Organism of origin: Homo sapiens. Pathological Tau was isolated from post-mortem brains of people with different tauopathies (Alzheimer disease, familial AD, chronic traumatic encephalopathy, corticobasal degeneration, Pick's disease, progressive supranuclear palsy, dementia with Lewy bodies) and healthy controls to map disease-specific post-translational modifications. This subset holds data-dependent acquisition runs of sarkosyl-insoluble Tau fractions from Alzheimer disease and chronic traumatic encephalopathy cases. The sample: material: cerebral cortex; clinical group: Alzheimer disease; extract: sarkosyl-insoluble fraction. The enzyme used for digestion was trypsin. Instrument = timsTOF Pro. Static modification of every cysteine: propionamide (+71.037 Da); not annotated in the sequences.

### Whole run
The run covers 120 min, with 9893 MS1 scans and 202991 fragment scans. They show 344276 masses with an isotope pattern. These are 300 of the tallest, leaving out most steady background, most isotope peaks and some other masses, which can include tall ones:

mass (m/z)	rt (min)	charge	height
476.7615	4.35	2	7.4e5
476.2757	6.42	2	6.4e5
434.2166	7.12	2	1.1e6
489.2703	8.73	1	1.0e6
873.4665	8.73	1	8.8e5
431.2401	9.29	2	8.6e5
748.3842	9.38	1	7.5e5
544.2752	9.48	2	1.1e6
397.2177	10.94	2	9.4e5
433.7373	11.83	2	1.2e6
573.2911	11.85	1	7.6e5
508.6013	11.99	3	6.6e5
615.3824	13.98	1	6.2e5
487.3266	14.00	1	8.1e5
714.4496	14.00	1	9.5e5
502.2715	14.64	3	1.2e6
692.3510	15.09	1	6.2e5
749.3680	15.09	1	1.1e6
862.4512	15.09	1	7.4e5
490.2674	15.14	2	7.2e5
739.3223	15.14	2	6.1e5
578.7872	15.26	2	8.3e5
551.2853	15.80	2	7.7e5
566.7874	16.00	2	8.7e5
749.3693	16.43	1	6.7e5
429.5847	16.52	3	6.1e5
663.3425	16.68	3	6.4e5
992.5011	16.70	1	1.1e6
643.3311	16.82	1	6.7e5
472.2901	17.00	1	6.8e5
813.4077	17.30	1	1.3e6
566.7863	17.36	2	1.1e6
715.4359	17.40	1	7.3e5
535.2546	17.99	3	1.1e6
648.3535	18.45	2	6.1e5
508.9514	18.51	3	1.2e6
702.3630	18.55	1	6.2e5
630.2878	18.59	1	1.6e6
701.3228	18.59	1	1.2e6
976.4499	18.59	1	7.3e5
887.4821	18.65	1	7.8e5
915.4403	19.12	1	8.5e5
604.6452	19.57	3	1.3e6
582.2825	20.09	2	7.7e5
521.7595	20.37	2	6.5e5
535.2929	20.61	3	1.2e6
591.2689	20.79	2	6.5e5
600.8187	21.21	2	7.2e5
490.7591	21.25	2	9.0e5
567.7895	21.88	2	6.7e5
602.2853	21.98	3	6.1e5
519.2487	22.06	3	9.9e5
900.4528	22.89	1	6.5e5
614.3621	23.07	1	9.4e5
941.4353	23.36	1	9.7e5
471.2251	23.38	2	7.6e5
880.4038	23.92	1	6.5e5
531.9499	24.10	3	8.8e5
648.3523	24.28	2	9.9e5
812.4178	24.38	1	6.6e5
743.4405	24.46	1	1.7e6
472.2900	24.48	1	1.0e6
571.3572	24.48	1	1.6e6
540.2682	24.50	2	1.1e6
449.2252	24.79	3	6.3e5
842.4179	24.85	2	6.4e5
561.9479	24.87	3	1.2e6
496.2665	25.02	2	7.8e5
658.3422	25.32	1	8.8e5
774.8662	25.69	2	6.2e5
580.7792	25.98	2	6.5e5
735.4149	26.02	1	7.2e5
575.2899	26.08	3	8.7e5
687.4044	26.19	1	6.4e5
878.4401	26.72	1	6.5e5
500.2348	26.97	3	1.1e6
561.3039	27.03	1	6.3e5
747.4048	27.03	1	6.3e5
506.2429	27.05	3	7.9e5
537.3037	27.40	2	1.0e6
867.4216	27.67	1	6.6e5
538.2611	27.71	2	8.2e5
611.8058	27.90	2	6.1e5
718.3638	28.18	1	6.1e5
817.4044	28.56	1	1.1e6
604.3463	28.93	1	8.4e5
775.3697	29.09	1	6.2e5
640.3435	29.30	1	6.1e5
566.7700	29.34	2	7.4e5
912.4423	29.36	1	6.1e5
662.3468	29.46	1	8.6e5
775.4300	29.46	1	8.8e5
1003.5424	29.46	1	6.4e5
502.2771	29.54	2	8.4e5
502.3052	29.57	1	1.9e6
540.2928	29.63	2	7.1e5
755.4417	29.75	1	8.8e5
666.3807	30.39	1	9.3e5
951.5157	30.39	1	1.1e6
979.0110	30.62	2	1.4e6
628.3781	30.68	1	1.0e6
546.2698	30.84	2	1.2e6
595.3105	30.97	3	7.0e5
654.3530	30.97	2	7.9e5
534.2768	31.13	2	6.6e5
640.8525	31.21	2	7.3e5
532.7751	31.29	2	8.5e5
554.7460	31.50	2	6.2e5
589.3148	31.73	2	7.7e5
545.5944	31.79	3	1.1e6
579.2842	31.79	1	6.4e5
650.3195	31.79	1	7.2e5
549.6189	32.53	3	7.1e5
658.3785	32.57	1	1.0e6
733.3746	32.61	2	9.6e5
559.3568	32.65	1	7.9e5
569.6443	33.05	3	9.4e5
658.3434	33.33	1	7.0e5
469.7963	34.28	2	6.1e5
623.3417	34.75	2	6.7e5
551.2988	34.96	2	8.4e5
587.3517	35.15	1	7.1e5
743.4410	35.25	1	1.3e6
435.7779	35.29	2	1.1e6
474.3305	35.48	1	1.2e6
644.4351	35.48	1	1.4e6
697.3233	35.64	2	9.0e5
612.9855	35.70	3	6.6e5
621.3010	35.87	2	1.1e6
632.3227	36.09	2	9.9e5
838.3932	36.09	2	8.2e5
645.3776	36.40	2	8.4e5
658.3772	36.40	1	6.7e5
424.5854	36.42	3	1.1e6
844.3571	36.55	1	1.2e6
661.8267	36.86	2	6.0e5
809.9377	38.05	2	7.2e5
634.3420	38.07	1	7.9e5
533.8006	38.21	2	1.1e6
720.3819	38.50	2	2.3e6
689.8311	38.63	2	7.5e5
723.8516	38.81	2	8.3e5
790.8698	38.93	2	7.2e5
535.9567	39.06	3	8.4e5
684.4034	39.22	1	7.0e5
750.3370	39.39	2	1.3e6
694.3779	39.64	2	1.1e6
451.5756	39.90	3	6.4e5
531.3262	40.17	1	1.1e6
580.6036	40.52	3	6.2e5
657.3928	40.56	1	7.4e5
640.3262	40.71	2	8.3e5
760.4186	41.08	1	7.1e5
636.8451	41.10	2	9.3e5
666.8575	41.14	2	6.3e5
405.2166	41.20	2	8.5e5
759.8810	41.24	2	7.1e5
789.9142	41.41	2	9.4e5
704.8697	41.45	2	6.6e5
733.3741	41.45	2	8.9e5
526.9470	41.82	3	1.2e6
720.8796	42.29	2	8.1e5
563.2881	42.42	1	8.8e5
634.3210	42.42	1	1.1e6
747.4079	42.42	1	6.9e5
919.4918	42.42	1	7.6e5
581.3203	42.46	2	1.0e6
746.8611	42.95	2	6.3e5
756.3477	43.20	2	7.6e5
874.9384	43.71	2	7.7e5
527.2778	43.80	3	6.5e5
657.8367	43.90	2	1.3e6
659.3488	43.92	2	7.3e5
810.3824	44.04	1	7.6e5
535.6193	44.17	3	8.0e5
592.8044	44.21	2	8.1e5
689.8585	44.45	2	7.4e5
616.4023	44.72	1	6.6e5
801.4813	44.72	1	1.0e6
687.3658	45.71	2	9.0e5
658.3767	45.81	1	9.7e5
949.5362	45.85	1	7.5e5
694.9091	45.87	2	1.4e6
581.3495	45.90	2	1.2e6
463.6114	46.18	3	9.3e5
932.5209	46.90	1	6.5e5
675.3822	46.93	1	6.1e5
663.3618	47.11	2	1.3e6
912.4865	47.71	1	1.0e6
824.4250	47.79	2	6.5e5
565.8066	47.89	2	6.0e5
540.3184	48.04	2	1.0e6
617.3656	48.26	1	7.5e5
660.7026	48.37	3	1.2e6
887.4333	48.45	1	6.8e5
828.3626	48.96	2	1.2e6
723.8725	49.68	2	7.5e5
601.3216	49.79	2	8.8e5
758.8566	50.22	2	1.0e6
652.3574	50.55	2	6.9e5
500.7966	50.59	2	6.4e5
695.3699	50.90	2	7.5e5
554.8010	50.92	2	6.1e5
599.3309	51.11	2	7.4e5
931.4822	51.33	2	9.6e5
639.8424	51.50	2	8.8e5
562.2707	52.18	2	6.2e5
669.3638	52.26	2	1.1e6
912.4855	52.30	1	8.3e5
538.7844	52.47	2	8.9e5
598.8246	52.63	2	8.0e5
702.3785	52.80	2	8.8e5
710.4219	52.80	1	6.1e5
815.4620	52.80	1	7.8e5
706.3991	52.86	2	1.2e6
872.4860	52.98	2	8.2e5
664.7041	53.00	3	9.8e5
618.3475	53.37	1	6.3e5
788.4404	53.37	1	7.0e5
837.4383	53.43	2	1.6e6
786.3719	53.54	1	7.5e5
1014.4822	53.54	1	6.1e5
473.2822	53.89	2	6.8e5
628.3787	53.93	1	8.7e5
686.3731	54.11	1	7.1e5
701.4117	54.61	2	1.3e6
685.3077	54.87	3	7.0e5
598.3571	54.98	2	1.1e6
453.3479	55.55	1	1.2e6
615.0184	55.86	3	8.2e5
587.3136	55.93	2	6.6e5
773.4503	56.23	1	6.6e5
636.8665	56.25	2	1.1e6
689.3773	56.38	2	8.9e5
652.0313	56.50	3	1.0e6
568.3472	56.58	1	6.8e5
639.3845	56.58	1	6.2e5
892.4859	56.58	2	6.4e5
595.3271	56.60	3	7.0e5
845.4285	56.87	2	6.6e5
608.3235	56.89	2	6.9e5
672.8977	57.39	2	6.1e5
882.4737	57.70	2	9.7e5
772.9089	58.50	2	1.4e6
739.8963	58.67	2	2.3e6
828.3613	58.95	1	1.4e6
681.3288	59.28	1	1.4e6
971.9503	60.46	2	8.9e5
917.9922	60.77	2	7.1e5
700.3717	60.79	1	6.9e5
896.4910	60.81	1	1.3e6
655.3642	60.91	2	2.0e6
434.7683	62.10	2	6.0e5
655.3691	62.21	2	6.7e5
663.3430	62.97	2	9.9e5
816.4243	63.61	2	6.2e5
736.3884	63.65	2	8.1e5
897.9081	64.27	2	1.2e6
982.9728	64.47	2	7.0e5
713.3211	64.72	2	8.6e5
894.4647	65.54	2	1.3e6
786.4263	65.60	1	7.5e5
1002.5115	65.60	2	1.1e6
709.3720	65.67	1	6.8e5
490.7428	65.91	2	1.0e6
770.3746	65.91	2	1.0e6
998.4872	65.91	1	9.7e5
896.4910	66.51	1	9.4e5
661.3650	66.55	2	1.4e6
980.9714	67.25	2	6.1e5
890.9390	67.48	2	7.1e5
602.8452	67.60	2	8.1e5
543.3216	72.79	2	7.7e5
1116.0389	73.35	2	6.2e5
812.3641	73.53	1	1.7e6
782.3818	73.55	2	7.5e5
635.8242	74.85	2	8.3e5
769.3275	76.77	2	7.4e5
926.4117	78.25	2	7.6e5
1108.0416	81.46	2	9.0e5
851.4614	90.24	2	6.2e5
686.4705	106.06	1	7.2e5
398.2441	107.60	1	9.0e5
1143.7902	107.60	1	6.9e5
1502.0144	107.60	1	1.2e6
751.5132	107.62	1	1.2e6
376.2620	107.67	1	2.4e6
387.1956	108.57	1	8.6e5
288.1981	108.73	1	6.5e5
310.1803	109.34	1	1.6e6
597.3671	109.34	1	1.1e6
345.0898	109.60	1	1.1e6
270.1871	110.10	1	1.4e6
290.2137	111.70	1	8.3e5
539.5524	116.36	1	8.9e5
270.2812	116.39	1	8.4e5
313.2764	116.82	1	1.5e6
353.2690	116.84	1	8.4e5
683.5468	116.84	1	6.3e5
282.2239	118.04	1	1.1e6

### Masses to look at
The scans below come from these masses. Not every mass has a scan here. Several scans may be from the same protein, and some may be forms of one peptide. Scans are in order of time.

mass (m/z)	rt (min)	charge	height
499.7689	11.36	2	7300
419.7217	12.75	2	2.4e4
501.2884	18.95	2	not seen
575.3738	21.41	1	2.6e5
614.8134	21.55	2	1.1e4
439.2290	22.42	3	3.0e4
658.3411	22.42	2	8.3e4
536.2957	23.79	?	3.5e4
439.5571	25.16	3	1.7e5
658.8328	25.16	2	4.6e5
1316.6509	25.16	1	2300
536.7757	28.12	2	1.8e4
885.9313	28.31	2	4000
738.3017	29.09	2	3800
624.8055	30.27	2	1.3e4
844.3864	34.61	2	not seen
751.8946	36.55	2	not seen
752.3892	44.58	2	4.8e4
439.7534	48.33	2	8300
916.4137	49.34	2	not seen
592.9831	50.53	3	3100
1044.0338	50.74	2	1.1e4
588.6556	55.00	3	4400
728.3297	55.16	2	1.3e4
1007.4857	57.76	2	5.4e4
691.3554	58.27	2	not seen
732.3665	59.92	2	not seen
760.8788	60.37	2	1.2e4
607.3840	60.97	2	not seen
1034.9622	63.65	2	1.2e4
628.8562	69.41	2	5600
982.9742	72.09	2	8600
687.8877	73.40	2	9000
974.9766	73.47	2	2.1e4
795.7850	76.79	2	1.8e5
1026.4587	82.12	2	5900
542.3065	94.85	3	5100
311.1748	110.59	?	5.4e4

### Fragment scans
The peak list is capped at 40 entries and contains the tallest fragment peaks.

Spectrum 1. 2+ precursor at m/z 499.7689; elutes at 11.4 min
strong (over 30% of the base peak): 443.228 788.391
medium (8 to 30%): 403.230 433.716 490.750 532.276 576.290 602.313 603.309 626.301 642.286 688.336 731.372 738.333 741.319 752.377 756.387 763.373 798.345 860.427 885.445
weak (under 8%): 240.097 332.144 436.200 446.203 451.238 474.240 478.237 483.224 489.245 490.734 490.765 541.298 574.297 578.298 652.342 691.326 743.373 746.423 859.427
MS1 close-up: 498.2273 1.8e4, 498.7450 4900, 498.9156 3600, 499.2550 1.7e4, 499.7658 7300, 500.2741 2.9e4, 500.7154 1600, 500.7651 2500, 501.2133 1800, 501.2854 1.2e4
Candidate: LPGGAAEQAGK
ID confidence: 0.99
Competing matches: none in contention
What each peak is: 403.230 (y4+), 443.228 (y10++), 483.224 (internal PGGAAE), 490.765 (precursor-H2O++), 532.276 (y5+), 578.298 (b7-H2O+), 603.309 (y6+), 731.372 (y8+), 788.391 (y9+), 885.445 (y10+)

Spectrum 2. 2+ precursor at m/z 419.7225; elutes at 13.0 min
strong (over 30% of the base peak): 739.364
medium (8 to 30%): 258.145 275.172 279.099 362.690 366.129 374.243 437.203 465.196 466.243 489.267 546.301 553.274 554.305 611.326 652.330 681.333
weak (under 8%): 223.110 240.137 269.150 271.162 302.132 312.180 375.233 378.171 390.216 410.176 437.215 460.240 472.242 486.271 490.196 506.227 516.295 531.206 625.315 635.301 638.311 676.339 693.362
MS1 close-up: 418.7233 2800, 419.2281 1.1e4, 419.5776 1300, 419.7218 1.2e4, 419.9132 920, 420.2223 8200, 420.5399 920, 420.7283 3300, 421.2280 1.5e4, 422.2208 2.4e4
Candidate: VSYDVQK
ID confidence: 0.99
Competing matches: none in contention
What each peak is: 258.145 (y2-NH3+), 275.172 (y2+), 279.099 (internal YD), 366.129 (internal SYD), 374.243 (y3+), 437.203 (a4+), 465.196 (b4+), 472.242 (y4-NH3+), 489.267 (y4+), 506.227 (internal YDVQ), 635.301 (y5-NH3+), 652.330 (y5+), 739.364 (y6+)

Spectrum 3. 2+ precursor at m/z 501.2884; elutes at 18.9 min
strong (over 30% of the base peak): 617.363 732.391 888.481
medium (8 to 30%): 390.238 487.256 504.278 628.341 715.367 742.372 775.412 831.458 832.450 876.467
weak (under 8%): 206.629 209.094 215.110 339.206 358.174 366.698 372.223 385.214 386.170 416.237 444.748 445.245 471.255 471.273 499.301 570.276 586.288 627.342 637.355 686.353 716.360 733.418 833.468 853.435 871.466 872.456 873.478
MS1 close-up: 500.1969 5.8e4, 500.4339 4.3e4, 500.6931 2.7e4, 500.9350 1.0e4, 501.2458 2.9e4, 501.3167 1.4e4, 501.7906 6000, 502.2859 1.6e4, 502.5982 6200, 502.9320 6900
Candidate: IGVDINKDK
ID confidence: 0.99
Competing matches: none in contention
What each peak is: 358.174 (internal NKD), 366.698 (y6++), 372.223 (y3-H2O+), 385.214 (b4+), 390.238 (y3+), 416.237 (y7++), 444.748 (y8++), 471.255 (internal DINK), 487.256 (y4-NH3+), 504.278 (y4+), 617.363 (y5+), 715.367 (y6-NH3+), 732.391 (y6+), 831.458 (y7+), 871.466 (y8-NH3+), 888.481 (y8+)

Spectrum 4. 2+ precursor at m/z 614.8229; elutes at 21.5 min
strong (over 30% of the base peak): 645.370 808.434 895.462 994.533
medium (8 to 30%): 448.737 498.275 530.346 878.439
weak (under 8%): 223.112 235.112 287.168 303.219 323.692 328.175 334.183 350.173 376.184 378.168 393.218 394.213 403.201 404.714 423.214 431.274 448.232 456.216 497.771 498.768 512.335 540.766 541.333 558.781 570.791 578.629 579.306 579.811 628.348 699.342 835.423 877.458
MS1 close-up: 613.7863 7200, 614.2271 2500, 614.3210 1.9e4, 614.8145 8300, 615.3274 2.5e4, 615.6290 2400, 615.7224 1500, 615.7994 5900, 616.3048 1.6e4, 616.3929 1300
Candidate: AYVSYDVQKR
ID confidence: 0.99
Competing matches: none in contention
What each peak is: 235.112 (b2+), 303.219 (y2+), 334.183 (b3+), 350.173 (internal YVS), 378.168 (internal YDV), 403.201 (b4-H2O+), 404.714 (y6++), 431.274 (y3+), 448.232 (y7++), 497.771 (y8++), 512.335 (y4-H2O+), 530.346 (y4+), 570.791 (y9-NH3++), 579.306 (y9++), 628.348 (y5-NH3+), 645.370 (y5+), 808.434 (y6+), 877.458 (y7-H2O+), 878.439 (y7-NH3+), 895.462 (y7+), 994.533 (y8+)

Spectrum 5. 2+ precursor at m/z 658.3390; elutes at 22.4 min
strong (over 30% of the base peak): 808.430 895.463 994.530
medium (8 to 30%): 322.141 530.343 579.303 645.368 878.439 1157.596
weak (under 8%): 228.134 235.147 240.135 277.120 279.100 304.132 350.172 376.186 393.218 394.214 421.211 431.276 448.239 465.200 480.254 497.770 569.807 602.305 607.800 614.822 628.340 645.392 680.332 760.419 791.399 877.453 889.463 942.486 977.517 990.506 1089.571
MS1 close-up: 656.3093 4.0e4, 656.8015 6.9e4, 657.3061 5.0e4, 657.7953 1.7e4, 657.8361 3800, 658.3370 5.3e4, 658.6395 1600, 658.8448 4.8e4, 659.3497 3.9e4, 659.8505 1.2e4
Relative to scan 4, the neutral mass is about 87.03 Da heavier. Recurring here: scan 4's y4+, y5+, y6+, y7+, y7++, y8+, y8++ and y9++. Moved by the same mass: that scan's b2+ to 322.141 (b3+ here), b3+ to 421.211 (b4+ here).
Candidate: SAYVSYDVQKR
ID confidence: 0.99
Competing matches: none in contention
What each peak is: 228.134 (internal VQ), 279.100 (internal YD), 304.132 (b3-H2O+), 322.141 (b3+), 350.172 (internal YVS), 421.211 (b4+), 431.276 (y3+), 448.239 (y7++), 465.200 (internal VSYD), 497.770 (y8++), 530.343 (y4+), 579.303 (y9++), 614.822 (y10++), 628.340 (y5-NH3+), 645.368 (y5+), 791.399 (y6-NH3+), 808.430 (y6+), 877.453 (y7-H2O+), 878.439 (y7-NH3+), 895.463 (y7+), 977.517 (y8-NH3+), 994.530 (y8+), 1157.596 (y9+)

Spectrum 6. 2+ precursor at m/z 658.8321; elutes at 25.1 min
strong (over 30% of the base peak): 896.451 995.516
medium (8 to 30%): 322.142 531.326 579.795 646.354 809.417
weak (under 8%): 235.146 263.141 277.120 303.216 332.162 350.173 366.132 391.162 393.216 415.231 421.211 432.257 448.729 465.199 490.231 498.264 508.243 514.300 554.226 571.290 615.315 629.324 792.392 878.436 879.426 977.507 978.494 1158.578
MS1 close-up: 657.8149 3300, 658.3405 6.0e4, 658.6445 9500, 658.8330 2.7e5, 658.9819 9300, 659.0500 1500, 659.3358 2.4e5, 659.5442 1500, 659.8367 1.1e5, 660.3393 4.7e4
Against scan 5, the neutral mass is about 0.99 Da heavier. Recurring here: scan 5's b3+ and b4+. Moved by the same mass: scan 5's y3+ to 432.257, y4+ to 531.326, y5+ to 646.354, y6+ to 809.417, y7+ to 896.451.
Candidate: SAYVSYDVQ(+0.98)KR
ID confidence: 0.99
Competing matches: none in contention
What each peak is: 235.146 (internal YV-CO), 263.141 (internal YV), 303.216 (y2+), 322.142 (b3+), 332.162 (internal YVS-H2O), 350.173 (internal YVS), 366.132 (internal SYD), 393.216 (a4+), 415.231 (y3-NH3+), 421.211 (b4+), 432.257 (y3+), 448.729 (y7++), 465.199 (internal VSYD), 490.231 (b5-H2O+), 498.264 (y8++), 508.243 (b5+), 514.300 (y4-NH3+), 531.326 (y4+), 579.795 (y9++), 615.315 (y10++), 629.324 (y5-NH3+), 646.354 (y5+), 792.392 (y6-NH3+), 809.417 (y6+), 878.436 (y7-H2O+), 879.426 (y7-NH3+), 896.451 (y7+), 977.507 (y8-H2O+), 978.494 (y8-NH3+), 995.516 (y8+), 1158.578 (y9+)

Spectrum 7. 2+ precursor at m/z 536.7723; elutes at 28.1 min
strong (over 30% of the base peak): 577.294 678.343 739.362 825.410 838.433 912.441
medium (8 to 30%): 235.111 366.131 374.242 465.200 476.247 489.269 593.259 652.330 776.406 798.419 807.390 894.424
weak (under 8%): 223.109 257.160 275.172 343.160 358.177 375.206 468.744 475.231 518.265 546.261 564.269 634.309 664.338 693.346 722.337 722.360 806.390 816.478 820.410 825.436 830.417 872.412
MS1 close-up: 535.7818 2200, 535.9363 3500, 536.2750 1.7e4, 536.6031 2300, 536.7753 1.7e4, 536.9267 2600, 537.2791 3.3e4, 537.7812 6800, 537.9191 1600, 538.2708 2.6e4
Against scan 4, the neutral mass is about 156.10 Da lighter. The peaks in common include that scan's b2+. Shifted by that mass: that scan's y3+ to 275.172 (y2+ here), y4+ to 374.242 (y3+ here), y5+ to 489.269 (y4+ here), y6+ to 652.330 (y5+ here), y7+ to 739.362 (y6+ here).
Candidate: AYVSYDVQK
ID confidence: 0.99
Competing matches: none in contention
What each peak is: 235.111 (b2+), 257.160 (y2-H2O+), 275.172 (y2+), 343.160 (internal DVQ), 366.131 (internal SYD), 374.242 (y3+), 465.200 (internal VSYD), 489.269 (y4+), 652.330 (y5+), 722.337 (y6-NH3+), 739.362 (y6+), 820.410 (y7-H2O+), 838.433 (y7+)

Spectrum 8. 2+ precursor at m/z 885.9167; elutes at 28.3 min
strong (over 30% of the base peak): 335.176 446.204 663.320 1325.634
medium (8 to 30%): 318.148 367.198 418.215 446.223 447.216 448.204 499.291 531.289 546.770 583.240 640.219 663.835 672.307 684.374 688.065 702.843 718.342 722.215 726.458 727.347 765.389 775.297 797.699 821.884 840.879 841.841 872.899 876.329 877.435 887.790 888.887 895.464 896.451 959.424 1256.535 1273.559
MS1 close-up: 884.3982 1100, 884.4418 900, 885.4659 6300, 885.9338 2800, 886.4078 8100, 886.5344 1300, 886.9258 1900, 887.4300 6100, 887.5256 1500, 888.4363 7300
Candidate: MSVQPEADTQGQPAPSK
ID confidence: 0.85
Competing matches: none in contention
What each peak is: 318.148 (b3+), 418.215 (a4+), 446.204 (b4+), 499.291 (y5+), 663.320 (y13++), 672.307 (b6+), 684.374 (y7+), 718.342 (y14-H2O++), 727.347 (y14++), 895.464 (y9-H2O+), 896.451 (y9-NH3+), 959.424 (b9+), 1325.634 (y13+)

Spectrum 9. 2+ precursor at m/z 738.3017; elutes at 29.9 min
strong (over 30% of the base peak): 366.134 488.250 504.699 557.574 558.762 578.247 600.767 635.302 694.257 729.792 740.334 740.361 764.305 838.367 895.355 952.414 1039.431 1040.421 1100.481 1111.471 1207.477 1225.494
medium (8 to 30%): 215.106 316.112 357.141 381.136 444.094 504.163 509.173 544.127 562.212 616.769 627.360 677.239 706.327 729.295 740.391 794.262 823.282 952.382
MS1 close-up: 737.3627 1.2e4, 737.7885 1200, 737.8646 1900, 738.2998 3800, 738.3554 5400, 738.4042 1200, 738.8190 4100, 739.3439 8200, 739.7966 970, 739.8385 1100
Candidate: YSDASDDSFSEPR
ID confidence: 0.99
Competing matches: none in contention
What each peak is: 366.134 (b3+), 488.250 (y4+), 635.302 (y5+), 729.295 (precursor-H2O++), 729.792 (precursor-NH3++), 823.282 (b8-H2O+), 952.414 (y8+), 1039.431 (y9+), 1207.477 (y11-H2O+), 1225.494 (y11+)

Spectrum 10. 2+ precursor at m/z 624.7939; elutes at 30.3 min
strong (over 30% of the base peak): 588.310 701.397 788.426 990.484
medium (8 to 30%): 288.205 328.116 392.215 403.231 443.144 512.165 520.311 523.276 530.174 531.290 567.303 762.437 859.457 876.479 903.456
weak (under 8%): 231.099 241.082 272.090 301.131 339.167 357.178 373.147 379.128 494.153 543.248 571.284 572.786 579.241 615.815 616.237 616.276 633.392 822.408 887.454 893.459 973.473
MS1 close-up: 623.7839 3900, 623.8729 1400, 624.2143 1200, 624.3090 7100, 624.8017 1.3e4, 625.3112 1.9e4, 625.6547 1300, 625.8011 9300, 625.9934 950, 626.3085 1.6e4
Candidate: EESDSLGQDLR
ID confidence: 0.99
Competing matches: none in contention
What each peak is: 231.099 (a2+), 241.082 (b2-H2O+), 288.205 (y2+), 328.116 (b3-H2O+), 357.178 (internal QDL), 403.231 (y3+), 443.144 (b4-H2O+), 530.174 (b5-H2O+), 531.290 (y4+), 571.284 (y5-NH3+), 588.310 (y5+), 616.276 (precursor-NH3++), 701.397 (y6+), 788.426 (y7+), 903.456 (y8+), 973.473 (y9-NH3+), 990.484 (y9+)

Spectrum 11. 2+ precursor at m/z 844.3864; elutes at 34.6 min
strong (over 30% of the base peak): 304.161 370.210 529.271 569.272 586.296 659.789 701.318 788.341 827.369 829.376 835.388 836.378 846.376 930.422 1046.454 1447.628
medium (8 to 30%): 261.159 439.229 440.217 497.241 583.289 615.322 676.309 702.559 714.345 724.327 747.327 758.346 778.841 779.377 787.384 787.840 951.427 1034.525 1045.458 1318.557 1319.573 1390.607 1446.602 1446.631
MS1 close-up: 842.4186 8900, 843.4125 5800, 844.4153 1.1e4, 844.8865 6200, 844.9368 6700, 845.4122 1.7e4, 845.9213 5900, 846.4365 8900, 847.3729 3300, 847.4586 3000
Candidate: LQGASWDTQN(+0.98)GPQER
ID confidence: 0.99
Competing matches: none in contention
What each peak is: 304.161 (y2+), 370.210 (b4+), 439.229 (b5-H2O+), 440.217 (b5-NH3+), 529.271 (y4+), 569.272 (y5-NH3+), 586.296 (y5+), 659.789 (y11++), 701.318 (y6+), 758.346 (b7+), 778.841 (y14-H2O++), 787.840 (y14++), 788.341 (y14++ 13C), 829.376 (y7+), 835.388 (precursor-H2O++), 930.422 (y8+), 1045.458 (y9+), 1046.454 (y9+ 13C), 1318.557 (y11+), 1446.631 (y13+), 1447.628 (y13+ 13C)

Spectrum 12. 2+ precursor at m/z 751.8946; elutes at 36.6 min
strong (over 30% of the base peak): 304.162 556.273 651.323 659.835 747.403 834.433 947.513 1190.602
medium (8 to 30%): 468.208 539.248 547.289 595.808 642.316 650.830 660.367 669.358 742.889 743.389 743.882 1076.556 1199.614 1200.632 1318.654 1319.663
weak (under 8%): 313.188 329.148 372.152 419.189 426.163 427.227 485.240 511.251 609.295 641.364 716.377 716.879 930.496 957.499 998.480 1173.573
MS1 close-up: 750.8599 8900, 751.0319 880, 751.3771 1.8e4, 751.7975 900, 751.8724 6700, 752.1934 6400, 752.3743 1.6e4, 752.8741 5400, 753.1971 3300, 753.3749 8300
Candidate: AIQNEISSLKDER
ID confidence: 0.99
Competing matches: none in contention
What each peak is: 304.162 (y2+), 313.188 (b3+), 372.152 (internal QNE), 419.189 (y3+), 427.227 (b4+), 485.240 (internal IQNE), 539.248 (b5-NH3+), 547.289 (y4+), 556.273 (b5+), 595.808 (y10++), 641.364 (a6+), 650.830 (y11-H2O++), 651.323 (y11-NH3++), 659.835 (y11++), 660.367 (y5+), 669.358 (b6+), 716.377 (y12++), 716.879 (y12++ 13C), 742.889 (precursor-H2O++), 743.389 (precursor-NH3++), 747.403 (y6+), 834.433 (y7+), 930.496 (y8-NH3+), 947.513 (y8+), 1076.556 (y9+), 1173.573 (y10-NH3+), 1190.602 (y10+), 1318.654 (y11+), 1319.663 (y11+ 13C)

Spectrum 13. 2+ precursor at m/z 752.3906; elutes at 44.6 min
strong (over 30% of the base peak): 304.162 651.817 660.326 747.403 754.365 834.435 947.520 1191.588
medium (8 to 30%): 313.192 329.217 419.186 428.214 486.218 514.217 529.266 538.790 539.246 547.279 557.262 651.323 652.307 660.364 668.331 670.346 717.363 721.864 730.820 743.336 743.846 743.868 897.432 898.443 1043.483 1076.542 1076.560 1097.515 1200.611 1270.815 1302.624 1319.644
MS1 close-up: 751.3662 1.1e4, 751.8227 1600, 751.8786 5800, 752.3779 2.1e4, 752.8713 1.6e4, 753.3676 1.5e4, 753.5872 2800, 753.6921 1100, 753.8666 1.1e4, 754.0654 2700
Relative to scan 12, the neutral mass is about 0.99 Da heavier. Shared peaks include that scan's y2+, y3+, y4+, y5+, y6+, y7+, y8+ and y9+. Moved by the same mass: scan 12's b4+ to 428.214, b5+ to 557.262, b6+ to 670.346, y10+ to 1191.588, y11+ to 1319.644.
Candidate: AIQN(+0.98)EISSLKDER
ID confidence: 0.99
Competing matches: none in contention
What each peak is: 304.162 (y2+), 313.192 (b3+), 329.217 (internal SLK), 419.186 (y3+), 428.214 (b4+), 486.218 (internal IQN(+0.98)E), 529.266 (y4-H2O+), 538.790 (y9++), 539.246 (b5-H2O+), 547.279 (y4+), 557.262 (b5+), 651.323 (y11-H2O++), 651.817 (y11-NH3++), 660.326 (y11++), 660.364 (y5+), 670.346 (b6+), 743.868 (precursor-NH3++), 747.403 (y6+), 834.435 (y7+), 947.520 (y8+), 1076.560 (y9+), 1191.588 (y10+), 1200.611 (b11+), 1302.624 (y11-NH3+), 1319.644 (y11+)

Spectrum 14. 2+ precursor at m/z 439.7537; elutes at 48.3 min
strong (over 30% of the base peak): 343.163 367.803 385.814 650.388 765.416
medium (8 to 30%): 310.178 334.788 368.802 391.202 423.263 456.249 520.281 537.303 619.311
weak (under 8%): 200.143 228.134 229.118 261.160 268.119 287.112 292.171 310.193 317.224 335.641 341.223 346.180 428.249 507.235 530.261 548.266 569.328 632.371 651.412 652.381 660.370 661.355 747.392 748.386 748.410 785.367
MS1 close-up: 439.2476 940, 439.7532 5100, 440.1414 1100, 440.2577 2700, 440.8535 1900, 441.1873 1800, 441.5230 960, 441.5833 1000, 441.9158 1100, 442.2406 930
Candidate: LDINLYK
ID confidence: 0.99
Competing matches: none in contention
What each peak is: 228.134 (internal IN), 229.118 (b2+), 310.178 (y2+), 343.163 (internal DIN), 423.263 (y3+), 428.249 (a4+), 456.249 (b4+), 520.281 (y4-NH3+), 537.303 (y4+), 569.328 (b5+), 650.388 (y5+), 747.392 (y6-H2O+), 748.386 (y6-NH3+), 765.416 (y6+)

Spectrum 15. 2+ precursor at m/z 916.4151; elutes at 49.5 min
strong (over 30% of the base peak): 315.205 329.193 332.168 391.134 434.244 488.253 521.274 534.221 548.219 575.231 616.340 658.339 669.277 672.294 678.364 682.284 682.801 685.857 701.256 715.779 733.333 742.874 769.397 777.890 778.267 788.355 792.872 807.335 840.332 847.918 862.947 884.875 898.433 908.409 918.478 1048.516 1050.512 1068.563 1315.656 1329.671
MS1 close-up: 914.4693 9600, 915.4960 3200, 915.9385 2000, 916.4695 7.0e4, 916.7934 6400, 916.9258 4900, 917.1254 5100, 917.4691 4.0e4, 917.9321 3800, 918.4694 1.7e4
Candidate: VGSDMTSQQEFTSCLK
ID confidence: 0.90
Competing matches: none in contention
What each peak is: 434.244 (y3+), 521.274 (y4+), 769.397 (y6+), 898.433 (y7+)

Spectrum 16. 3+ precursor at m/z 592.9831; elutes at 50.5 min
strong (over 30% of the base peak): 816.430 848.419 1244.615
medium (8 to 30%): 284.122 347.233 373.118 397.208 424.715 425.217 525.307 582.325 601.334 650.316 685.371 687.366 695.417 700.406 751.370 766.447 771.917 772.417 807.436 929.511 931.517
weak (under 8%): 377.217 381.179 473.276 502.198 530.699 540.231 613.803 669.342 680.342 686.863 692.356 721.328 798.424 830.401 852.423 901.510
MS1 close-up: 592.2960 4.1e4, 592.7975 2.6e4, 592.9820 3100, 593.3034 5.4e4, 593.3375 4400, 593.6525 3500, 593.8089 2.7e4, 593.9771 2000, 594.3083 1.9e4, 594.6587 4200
Candidate: YAGLKPGELPTCESLK
ID confidence: 0.99
Competing matches: none in contention
What each peak is: 347.233 (y3+), 397.208 (internal PGEL), 424.715 (y7++), 502.198 (internal PTCE), 613.803 (y11-H2O++), 650.316 (y5+), 686.863 (y12++), 751.370 (y6+), 771.917 (y14++), 772.417 (y14++ 13C), 798.424 (b8-H2O+), 807.436 (y15++), 816.430 (b8+), 830.401 (y7-H2O+), 848.419 (y7+), 929.511 (b9+), 1244.615 (y11+)

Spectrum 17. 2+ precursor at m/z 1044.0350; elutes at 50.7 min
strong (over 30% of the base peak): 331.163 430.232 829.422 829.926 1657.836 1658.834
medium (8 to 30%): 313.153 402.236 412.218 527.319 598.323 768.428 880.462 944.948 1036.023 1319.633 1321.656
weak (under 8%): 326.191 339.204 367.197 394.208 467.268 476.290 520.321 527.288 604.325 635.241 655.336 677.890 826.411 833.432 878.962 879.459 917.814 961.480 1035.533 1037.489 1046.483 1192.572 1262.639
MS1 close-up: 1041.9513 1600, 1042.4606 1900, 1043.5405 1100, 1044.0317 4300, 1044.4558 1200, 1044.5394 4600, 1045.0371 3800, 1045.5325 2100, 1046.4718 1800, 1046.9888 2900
Candidate: SATAVPAGLGATEQTQEGLTGK
ID confidence: 0.90
Competing matches: none in contention
What each peak is: 313.153 (b4-H2O+), 331.163 (b4+), 339.204 (internal AVPA), 402.236 (a5+), 412.218 (b5-H2O+), 430.232 (b5+), 527.288 (b6+), 598.323 (b7+), 604.325 (y6+), 655.336 (b8+), 768.428 (b9+), 829.422 (y17++), 829.926 (y17++ 13C), 833.432 (y8+), 878.962 (y18++), 879.459 (y18++ 13C), 961.480 (y9+), 1035.533 (precursor-NH3++), 1262.639 (y12+), 1319.633 (y13+), 1657.836 (y17+), 1658.834 (y17+ 13C)

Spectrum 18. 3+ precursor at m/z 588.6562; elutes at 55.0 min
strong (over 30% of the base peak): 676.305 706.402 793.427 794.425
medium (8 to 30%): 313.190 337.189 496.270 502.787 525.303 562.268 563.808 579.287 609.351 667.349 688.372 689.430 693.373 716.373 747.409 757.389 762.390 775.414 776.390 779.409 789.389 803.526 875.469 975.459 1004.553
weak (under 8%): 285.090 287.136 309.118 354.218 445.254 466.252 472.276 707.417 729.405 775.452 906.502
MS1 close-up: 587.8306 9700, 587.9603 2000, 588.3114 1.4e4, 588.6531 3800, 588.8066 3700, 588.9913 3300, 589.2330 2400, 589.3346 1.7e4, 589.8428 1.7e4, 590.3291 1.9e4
Candidate: SPQVLYSPVSPLSPHR
ID confidence: 0.90
Competing matches: none in contention
What each peak is: 496.270 (y4+), 525.303 (b5+), 609.351 (y5+), 688.372 (b6+), 706.402 (y6+), 747.409 (a7+), 757.389 (b7-H2O+), 775.414 (b7+), 776.390 (y7-NH3+), 793.427 (y7+), 875.469 (y8-NH3+)

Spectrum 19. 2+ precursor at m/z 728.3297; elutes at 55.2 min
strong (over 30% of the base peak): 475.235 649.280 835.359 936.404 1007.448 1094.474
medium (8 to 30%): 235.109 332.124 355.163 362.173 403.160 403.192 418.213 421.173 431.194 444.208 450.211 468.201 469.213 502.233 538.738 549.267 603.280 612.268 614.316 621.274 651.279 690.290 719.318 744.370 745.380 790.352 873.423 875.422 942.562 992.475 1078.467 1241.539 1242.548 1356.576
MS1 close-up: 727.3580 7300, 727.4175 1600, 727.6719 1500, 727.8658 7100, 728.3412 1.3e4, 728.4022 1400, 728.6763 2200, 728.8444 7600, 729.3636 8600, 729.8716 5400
Candidate: VDFSATWCGPCK
ID confidence: 0.99
Competing matches: none in contention
What each peak is: 235.109 (internal FS), 362.173 (b3+), 418.213 (y3+), 421.173 (internal DFSA), 431.194 (b4-H2O+), 475.235 (y4+), 502.233 (b5-H2O+), 538.738 (y9-H2O++), 603.280 (b6-H2O+), 612.268 (y10-H2O++), 621.274 (y10++), 649.280 (y5+), 719.318 (precursor-H2O++), 835.359 (y6+), 936.404 (y7+), 1007.448 (y8+), 1094.474 (y9+), 1241.539 (y10+), 1242.548 (y10+ 13C), 1356.576 (y11+)

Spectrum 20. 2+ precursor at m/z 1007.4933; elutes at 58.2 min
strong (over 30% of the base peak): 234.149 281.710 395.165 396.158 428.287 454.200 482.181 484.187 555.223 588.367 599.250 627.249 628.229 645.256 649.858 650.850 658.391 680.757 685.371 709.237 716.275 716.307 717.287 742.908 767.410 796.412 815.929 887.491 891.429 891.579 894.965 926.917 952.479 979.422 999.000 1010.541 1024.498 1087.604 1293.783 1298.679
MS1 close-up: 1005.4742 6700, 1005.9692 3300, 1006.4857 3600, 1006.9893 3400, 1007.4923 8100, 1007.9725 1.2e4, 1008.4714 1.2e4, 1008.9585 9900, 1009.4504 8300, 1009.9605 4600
Candidate: (-17.03)-QDPASYAPDAKPSDLQLSK
ID confidence: 0.90
Competing matches: none in contention
What each peak is: 234.149 (y2+), 482.181 (b5+), 588.367 (y5+), 627.249 (b6-H2O+), 628.229 (b6-NH3+), 645.256 (b6+), 649.858 (y12++), 685.371 (y13++), 716.275 (b7+), 887.491 (y8+), 1298.679 (y12+)

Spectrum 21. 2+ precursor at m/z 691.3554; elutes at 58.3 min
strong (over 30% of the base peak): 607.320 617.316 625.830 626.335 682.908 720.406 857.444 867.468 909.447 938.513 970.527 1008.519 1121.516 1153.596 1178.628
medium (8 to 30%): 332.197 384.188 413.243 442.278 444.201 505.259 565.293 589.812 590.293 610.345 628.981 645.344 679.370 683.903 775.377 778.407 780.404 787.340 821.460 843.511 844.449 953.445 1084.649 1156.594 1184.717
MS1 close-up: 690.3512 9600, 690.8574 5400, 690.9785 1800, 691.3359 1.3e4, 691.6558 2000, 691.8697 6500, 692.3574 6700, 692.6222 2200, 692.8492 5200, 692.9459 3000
Candidate: MPSQAFLQFQGK
ID confidence: 0.99
Competing matches: none in contention
What each peak is: 332.197 (y3+), 384.188 (internal PSQA), 590.293 (y5-NH3+), 607.320 (y5+), 617.316 (y11-NH3++), 625.830 (y11++), 626.335 (y11++ 13C), 720.406 (y6+), 775.377 (b7+), 867.468 (y7+), 938.513 (y8+), 1153.596 (y10+)

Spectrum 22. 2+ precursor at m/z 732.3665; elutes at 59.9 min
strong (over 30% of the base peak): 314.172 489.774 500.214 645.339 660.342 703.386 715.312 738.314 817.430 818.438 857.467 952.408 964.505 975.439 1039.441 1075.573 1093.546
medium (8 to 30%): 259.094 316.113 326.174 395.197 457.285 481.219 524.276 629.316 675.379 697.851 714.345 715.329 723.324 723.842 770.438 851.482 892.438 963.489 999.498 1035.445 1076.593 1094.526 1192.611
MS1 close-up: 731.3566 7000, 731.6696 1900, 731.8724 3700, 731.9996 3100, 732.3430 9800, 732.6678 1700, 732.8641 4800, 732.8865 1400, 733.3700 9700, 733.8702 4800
Candidate: CPVEFNPNFVAR
ID confidence: 0.99
Competing matches: none in contention
What each peak is: 500.214 (b4+), 645.339 (y11++), 703.386 (y6+), 723.842 (precursor-NH3++), 817.430 (y7+), 964.505 (y8+), 1093.546 (y9+), 1192.611 (y10+)

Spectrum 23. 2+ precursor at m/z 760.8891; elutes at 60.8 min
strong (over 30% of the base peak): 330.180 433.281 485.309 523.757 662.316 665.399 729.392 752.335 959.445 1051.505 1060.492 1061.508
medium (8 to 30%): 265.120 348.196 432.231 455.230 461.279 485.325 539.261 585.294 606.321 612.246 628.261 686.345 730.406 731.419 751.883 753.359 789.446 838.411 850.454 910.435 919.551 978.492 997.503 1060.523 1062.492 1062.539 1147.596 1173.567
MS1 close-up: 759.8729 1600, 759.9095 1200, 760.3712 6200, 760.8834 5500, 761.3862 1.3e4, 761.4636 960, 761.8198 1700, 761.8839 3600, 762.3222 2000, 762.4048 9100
Candidate: ISFITDDPM(+15.99)PLQK
ID confidence: 0.90
Competing matches: none in contention
What each peak is: 330.180 (b3-H2O+), 348.196 (b3+), 433.281 (a4+), 455.230 (internal PM(+15.99)PL), 461.279 (b4+), 485.309 (y4+), 665.399 (y6-CH4SO+), 729.392 (y6+), 751.883 (precursor-H2O++), 959.445 (y8+), 1060.492 (y9+), 1173.567 (y10+)

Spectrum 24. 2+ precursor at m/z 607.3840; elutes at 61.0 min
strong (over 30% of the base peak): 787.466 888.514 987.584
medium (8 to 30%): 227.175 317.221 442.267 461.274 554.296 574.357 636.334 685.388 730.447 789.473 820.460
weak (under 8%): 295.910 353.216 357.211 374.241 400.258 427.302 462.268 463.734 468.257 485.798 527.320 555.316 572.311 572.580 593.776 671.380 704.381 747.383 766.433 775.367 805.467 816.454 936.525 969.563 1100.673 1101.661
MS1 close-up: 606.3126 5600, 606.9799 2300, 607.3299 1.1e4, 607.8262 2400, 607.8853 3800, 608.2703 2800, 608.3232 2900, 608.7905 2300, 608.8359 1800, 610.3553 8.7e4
Candidate: ILVTGGVISGIGK
ID confidence: 0.99
Competing matches: none in contention
What each peak is: 227.175 (b2+), 317.221 (y3+), 357.211 (y4-NH3+), 374.241 (y4+), 461.274 (y5+), 574.357 (y6+), 730.447 (y8+), 787.466 (y9+), 888.514 (y10+), 969.563 (y11-H2O+), 987.584 (y11+), 1100.673 (y12+)

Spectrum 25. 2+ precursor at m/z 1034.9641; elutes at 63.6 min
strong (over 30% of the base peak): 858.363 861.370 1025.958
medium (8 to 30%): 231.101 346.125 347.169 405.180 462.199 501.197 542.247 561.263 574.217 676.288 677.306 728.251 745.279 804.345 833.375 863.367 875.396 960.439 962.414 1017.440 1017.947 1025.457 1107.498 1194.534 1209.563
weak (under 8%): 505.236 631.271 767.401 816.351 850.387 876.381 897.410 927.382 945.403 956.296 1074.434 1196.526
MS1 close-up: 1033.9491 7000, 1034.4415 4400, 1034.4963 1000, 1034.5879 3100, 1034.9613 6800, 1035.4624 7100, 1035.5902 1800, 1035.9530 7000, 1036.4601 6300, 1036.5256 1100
Candidate: QFEQNDLSFVGQDVDGDR
ID confidence: 0.99
Competing matches: none in contention
What each peak is: 347.169 (y3+), 405.180 (b3+), 462.199 (y4+), 561.263 (y5+), 676.288 (y6+), 745.279 (b6-NH3+), 804.345 (y7+), 858.363 (b7-NH3+), 861.370 (y8+), 875.396 (b7+), 897.410 (y16++), 945.403 (b8-NH3+), 960.439 (y9+), 962.414 (b8+), 1025.958 (precursor-H2O++), 1107.498 (y10+), 1194.534 (y11+)

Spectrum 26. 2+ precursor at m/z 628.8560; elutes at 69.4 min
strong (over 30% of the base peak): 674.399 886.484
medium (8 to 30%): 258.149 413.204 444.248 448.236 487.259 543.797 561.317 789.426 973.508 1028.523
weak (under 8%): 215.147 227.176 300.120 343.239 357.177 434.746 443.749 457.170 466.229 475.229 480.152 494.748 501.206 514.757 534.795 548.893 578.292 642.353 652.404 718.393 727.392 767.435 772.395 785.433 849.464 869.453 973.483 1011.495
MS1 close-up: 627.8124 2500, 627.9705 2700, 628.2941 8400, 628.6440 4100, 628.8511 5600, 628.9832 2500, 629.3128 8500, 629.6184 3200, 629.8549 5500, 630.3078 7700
Candidate: LGLSPDLIVCR
ID confidence: 0.99
Competing matches: none in contention
What each peak is: 227.176 (internal LI), 300.120 (internal SPD), 413.204 (internal LSPD), 434.746 (y7-H2O++), 443.749 (y7++), 448.236 (y3+), 487.259 (y8++), 534.795 (y9-H2O++), 543.797 (y9++), 561.317 (y4+), 674.399 (y5+), 772.395 (y6-NH3+), 789.426 (y6+), 869.453 (y7-NH3+), 886.484 (y7+), 973.508 (y8+)

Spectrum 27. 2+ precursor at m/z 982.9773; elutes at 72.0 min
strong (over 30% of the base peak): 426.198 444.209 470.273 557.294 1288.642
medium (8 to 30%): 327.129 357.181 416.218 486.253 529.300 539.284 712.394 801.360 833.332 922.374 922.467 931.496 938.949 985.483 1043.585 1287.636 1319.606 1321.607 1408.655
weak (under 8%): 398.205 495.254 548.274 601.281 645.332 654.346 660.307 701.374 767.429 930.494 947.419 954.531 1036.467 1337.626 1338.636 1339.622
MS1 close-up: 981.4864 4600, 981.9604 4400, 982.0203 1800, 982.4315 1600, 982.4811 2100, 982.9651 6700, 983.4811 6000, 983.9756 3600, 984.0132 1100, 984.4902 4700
Candidate: AGDTVIPLYIP(+15.99)QCGECK
ID confidence: 0.30
Competing matches: none in contention
What each peak is: 327.129 (b4-H2O+), 426.198 (b5-H2O+), 444.209 (b5+), 529.300 (a6+), 539.284 (b6-H2O+), 557.294 (b6+), 654.346 (b7+), 767.429 (b8+), 922.374 (y7+), 930.494 (b9+), 938.949 (y16-NH3++), 1043.585 (b10+), 1408.655 (y11+)

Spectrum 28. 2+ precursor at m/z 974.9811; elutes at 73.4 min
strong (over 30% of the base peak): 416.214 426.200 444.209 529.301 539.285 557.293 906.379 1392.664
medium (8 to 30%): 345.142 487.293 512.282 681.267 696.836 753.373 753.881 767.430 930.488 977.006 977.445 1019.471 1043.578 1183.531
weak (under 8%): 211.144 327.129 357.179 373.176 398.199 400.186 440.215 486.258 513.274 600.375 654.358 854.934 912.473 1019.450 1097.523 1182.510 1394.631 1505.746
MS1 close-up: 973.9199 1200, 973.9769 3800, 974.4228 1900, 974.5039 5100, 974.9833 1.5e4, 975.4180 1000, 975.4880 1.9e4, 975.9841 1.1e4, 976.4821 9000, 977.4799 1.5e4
Candidate: AGDTVIPLYIPQCGECK
ID confidence: 0.99
Competing matches: none in contention
What each peak is: 211.144 (internal IP), 327.129 (b4-H2O+), 345.142 (b4+), 416.214 (a5+), 426.200 (b5-H2O+), 444.209 (b5+), 487.293 (internal IPLY), 529.301 (a6+), 539.285 (b6-H2O+), 557.293 (b6+), 681.267 (y5+), 696.836 (y11++), 753.373 (y12++), 753.881 (y12++ 13C), 767.430 (b8+), 906.379 (y7+), 912.473 (b9-H2O+), 930.488 (b9+), 1019.471 (y8+), 1043.578 (b10+), 1392.664 (y11+), 1505.746 (y12+)

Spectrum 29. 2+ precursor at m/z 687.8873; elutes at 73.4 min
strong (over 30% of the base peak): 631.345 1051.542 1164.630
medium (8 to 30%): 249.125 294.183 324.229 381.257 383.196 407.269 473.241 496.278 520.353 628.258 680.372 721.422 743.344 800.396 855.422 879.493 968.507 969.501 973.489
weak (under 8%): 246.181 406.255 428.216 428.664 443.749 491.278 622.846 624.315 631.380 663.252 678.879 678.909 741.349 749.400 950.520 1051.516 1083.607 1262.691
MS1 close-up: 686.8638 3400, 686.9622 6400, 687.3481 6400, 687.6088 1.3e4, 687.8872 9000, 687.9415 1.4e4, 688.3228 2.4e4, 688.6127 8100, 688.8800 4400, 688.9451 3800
Candidate: LPIGDSASNLLFK
ID confidence: 0.99
Competing matches: none in contention
What each peak is: 294.183 (y2+), 324.229 (b3+), 381.257 (b4+), 383.196 (internal PIGD), 407.269 (y3+), 496.278 (b5+), 520.353 (y4+), 631.345 (y12++), 678.879 (precursor-H2O++), 721.422 (y6+), 855.422 (b9+), 879.493 (y8+), 968.507 (b10+), 1051.542 (y10+), 1164.630 (y11+)

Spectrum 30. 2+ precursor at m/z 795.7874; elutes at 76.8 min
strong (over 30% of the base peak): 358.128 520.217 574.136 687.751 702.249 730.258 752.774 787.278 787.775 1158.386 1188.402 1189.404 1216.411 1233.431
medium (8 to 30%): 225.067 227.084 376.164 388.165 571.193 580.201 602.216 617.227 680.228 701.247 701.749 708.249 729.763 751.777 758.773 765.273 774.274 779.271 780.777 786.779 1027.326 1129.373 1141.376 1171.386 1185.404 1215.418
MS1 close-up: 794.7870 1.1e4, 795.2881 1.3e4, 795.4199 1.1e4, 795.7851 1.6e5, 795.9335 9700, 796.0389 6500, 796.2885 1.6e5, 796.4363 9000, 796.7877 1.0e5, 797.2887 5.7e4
Candidate: unassigned

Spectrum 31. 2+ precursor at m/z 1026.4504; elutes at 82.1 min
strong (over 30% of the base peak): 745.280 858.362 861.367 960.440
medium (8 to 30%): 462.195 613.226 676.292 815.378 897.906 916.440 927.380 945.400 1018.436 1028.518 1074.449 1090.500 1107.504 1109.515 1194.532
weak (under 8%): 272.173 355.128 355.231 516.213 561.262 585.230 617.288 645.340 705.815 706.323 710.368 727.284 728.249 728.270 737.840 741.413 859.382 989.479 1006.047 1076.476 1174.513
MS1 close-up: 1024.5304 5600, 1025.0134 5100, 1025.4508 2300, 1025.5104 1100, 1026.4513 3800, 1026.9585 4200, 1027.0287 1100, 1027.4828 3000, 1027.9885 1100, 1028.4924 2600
Compared with scan 25, the neutral mass is about 17.03 Da lighter. The peaks in common include that scan's y4+, y5+, y6+, y8+, y9+, y10+ and y11+. Moved by the same mass: that scan's b7+ to 858.362, b8+ to 945.400.
Candidate: (-17.03)-QFEQNDLSFVGQDVDGDR
ID confidence: 0.99
Competing matches: none in contention
What each peak is: 462.195 (y4+), 516.213 (b4+), 561.262 (y5+), 613.226 (b5-NH3+), 676.292 (y6+), 728.249 (b6-NH3+), 745.280 (b6+), 858.362 (b7+), 861.367 (y8+), 927.380 (b8-H2O+), 945.400 (b8+), 960.440 (y9+), 1074.449 (b9-H2O+), 1090.500 (y10-NH3+), 1107.504 (y10+), 1174.513 (b10-NH3+), 1194.532 (y11+)

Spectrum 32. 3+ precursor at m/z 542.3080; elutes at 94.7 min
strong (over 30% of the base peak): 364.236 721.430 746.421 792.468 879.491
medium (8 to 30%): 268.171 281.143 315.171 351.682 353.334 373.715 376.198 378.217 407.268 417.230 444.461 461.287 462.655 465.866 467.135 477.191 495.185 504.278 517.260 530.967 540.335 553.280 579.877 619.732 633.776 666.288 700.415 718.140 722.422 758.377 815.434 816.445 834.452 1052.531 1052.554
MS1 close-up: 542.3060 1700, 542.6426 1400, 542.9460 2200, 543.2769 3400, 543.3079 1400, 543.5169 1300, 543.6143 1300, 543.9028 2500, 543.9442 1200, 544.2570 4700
Against scan 29, the neutral mass is about 250.14 Da heavier. The peaks in common include that scan's y3+, y6+ and y8+. Shifted by that mass: scan 29's b5+ to 746.421 (b7+ here).
Candidate: LHLPIGDSASNLLFK
ID confidence: 0.99
Competing matches: none in contention
What each peak is: 364.236 (b3+), 373.715 (b7++), 407.268 (y3+), 417.230 (b8++), 461.287 (b4+), 517.260 (y10-H2O++), 553.280 (b11++), 721.430 (y6+), 746.421 (b7+), 792.468 (y7+), 815.434 (b8-H2O+), 879.491 (y8+)

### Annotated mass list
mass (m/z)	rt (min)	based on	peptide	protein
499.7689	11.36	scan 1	LPGGAAEQAGK	BSN
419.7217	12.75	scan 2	VSYDVQK	TMEM106B
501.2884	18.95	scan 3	IGVDINKDK	ADH5
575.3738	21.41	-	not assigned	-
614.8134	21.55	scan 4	AYVSYDVQKR	TMEM106B
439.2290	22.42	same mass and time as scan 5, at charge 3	SAYVSYDVQKR	TMEM106B
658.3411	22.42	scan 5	SAYVSYDVQKR	TMEM106B
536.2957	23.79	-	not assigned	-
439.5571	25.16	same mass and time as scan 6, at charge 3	SAYVSYDVQ(+0.98)KR	TMEM106B
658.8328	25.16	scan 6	SAYVSYDVQ(+0.98)KR	TMEM106B
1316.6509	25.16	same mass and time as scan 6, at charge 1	SAYVSYDVQ(+0.98)KR	TMEM106B
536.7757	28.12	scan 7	AYVSYDVQK	TMEM106B
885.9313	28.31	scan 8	MSVQPEADTQGQPAPSK	BSN
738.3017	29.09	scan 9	YSDASDDSFSEPR	CTPS2
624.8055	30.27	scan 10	EESDSLGQDLR	DAPK3
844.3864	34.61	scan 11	LQGASWDTQN(+0.98)GPQER	MLC1
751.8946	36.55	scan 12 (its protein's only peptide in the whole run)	AIQNEISSLKDER	PLEC (rests on one peptide)
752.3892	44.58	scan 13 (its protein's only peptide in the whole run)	AIQN(+0.98)EISSLKDER	PLEC (rests on one peptide)
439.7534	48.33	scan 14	LDINLYK	CTPS2
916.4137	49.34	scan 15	VGSDMTSQQEFTSCLK	PEX19
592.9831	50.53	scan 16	YAGLKPGELPTCESLK	PGAM2
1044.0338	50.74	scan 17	SATAVPAGLGATEQTQEGLTGK	BSN
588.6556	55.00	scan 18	SPQVLYSPVSPLSPHR	BSN
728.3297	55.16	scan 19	VDFSATWCGPCK	TXN
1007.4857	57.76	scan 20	(-17.03)-QDPASYAPDAKPSDLQLSK	MLC1
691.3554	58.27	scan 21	MPSQAFLQFQGK	RALGAPA1
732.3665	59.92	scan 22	CPVEFNPNFVAR	TRMT112
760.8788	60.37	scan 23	ISFITDDPM(+15.99)PLQK	MTMR10
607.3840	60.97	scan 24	ILVTGGVISGIGK	CTPS2 (or a close relative)
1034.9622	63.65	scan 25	QFEQNDLSFVGQDVDGDR	CTPS2
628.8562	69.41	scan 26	LGLSPDLIVCR	CTPS2
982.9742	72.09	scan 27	AGDTVIPLYIP(+15.99)QCGECK (only a guess)	ADH5, if the peptide is right
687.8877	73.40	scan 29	LPIGDSASNLLFK	CTPS2
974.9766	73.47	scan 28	AGDTVIPLYIPQCGECK	ADH5
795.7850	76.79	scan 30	not assigned	-
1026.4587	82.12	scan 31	(-17.03)-QFEQNDLSFVGQDVDGDR	CTPS2
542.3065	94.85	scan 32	LHLPIGDSASNLLFK	CTPS2
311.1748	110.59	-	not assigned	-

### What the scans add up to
- Scans 1, 8, 17 and 18: 4 peptides of Protein bassoon (BSN, Q9UPA5). These scans cover residues 328-349, 365-381, 2790-2805 and 3900-3910 of its 3926 residues.
- Scans 2, 4, 5, 6 and 7: 4 peptides of Transmembrane protein 106B (TMEM106B, Q9NUM4). These scans cover residues 130-140 of its 274 residues.
- Scans 3 and 28: 2 peptides of Alcohol dehydrogenase class-3 (ADH5, P11766). These scans cover residues 85-101 and 220-228 of its 374 residues. Scan 27 may belong here too.
- Scans 9, 14, 24, 25, 26, 29, 31 and 32: 7 peptides of CTP synthase 2 (CTPS2, Q9NRF8). These scans cover residues 4-16, 78-84, 207-217, 270-284, 491-508 and 567-579 of its 586 residues. 1 of the peptides could also come from a close relative.
- Scans 11 and 20: 2 peptides of Membrane protein MLC1 (MLC1, Q15049). These scans cover residues 23-41 and 335-349 of its 377 residues.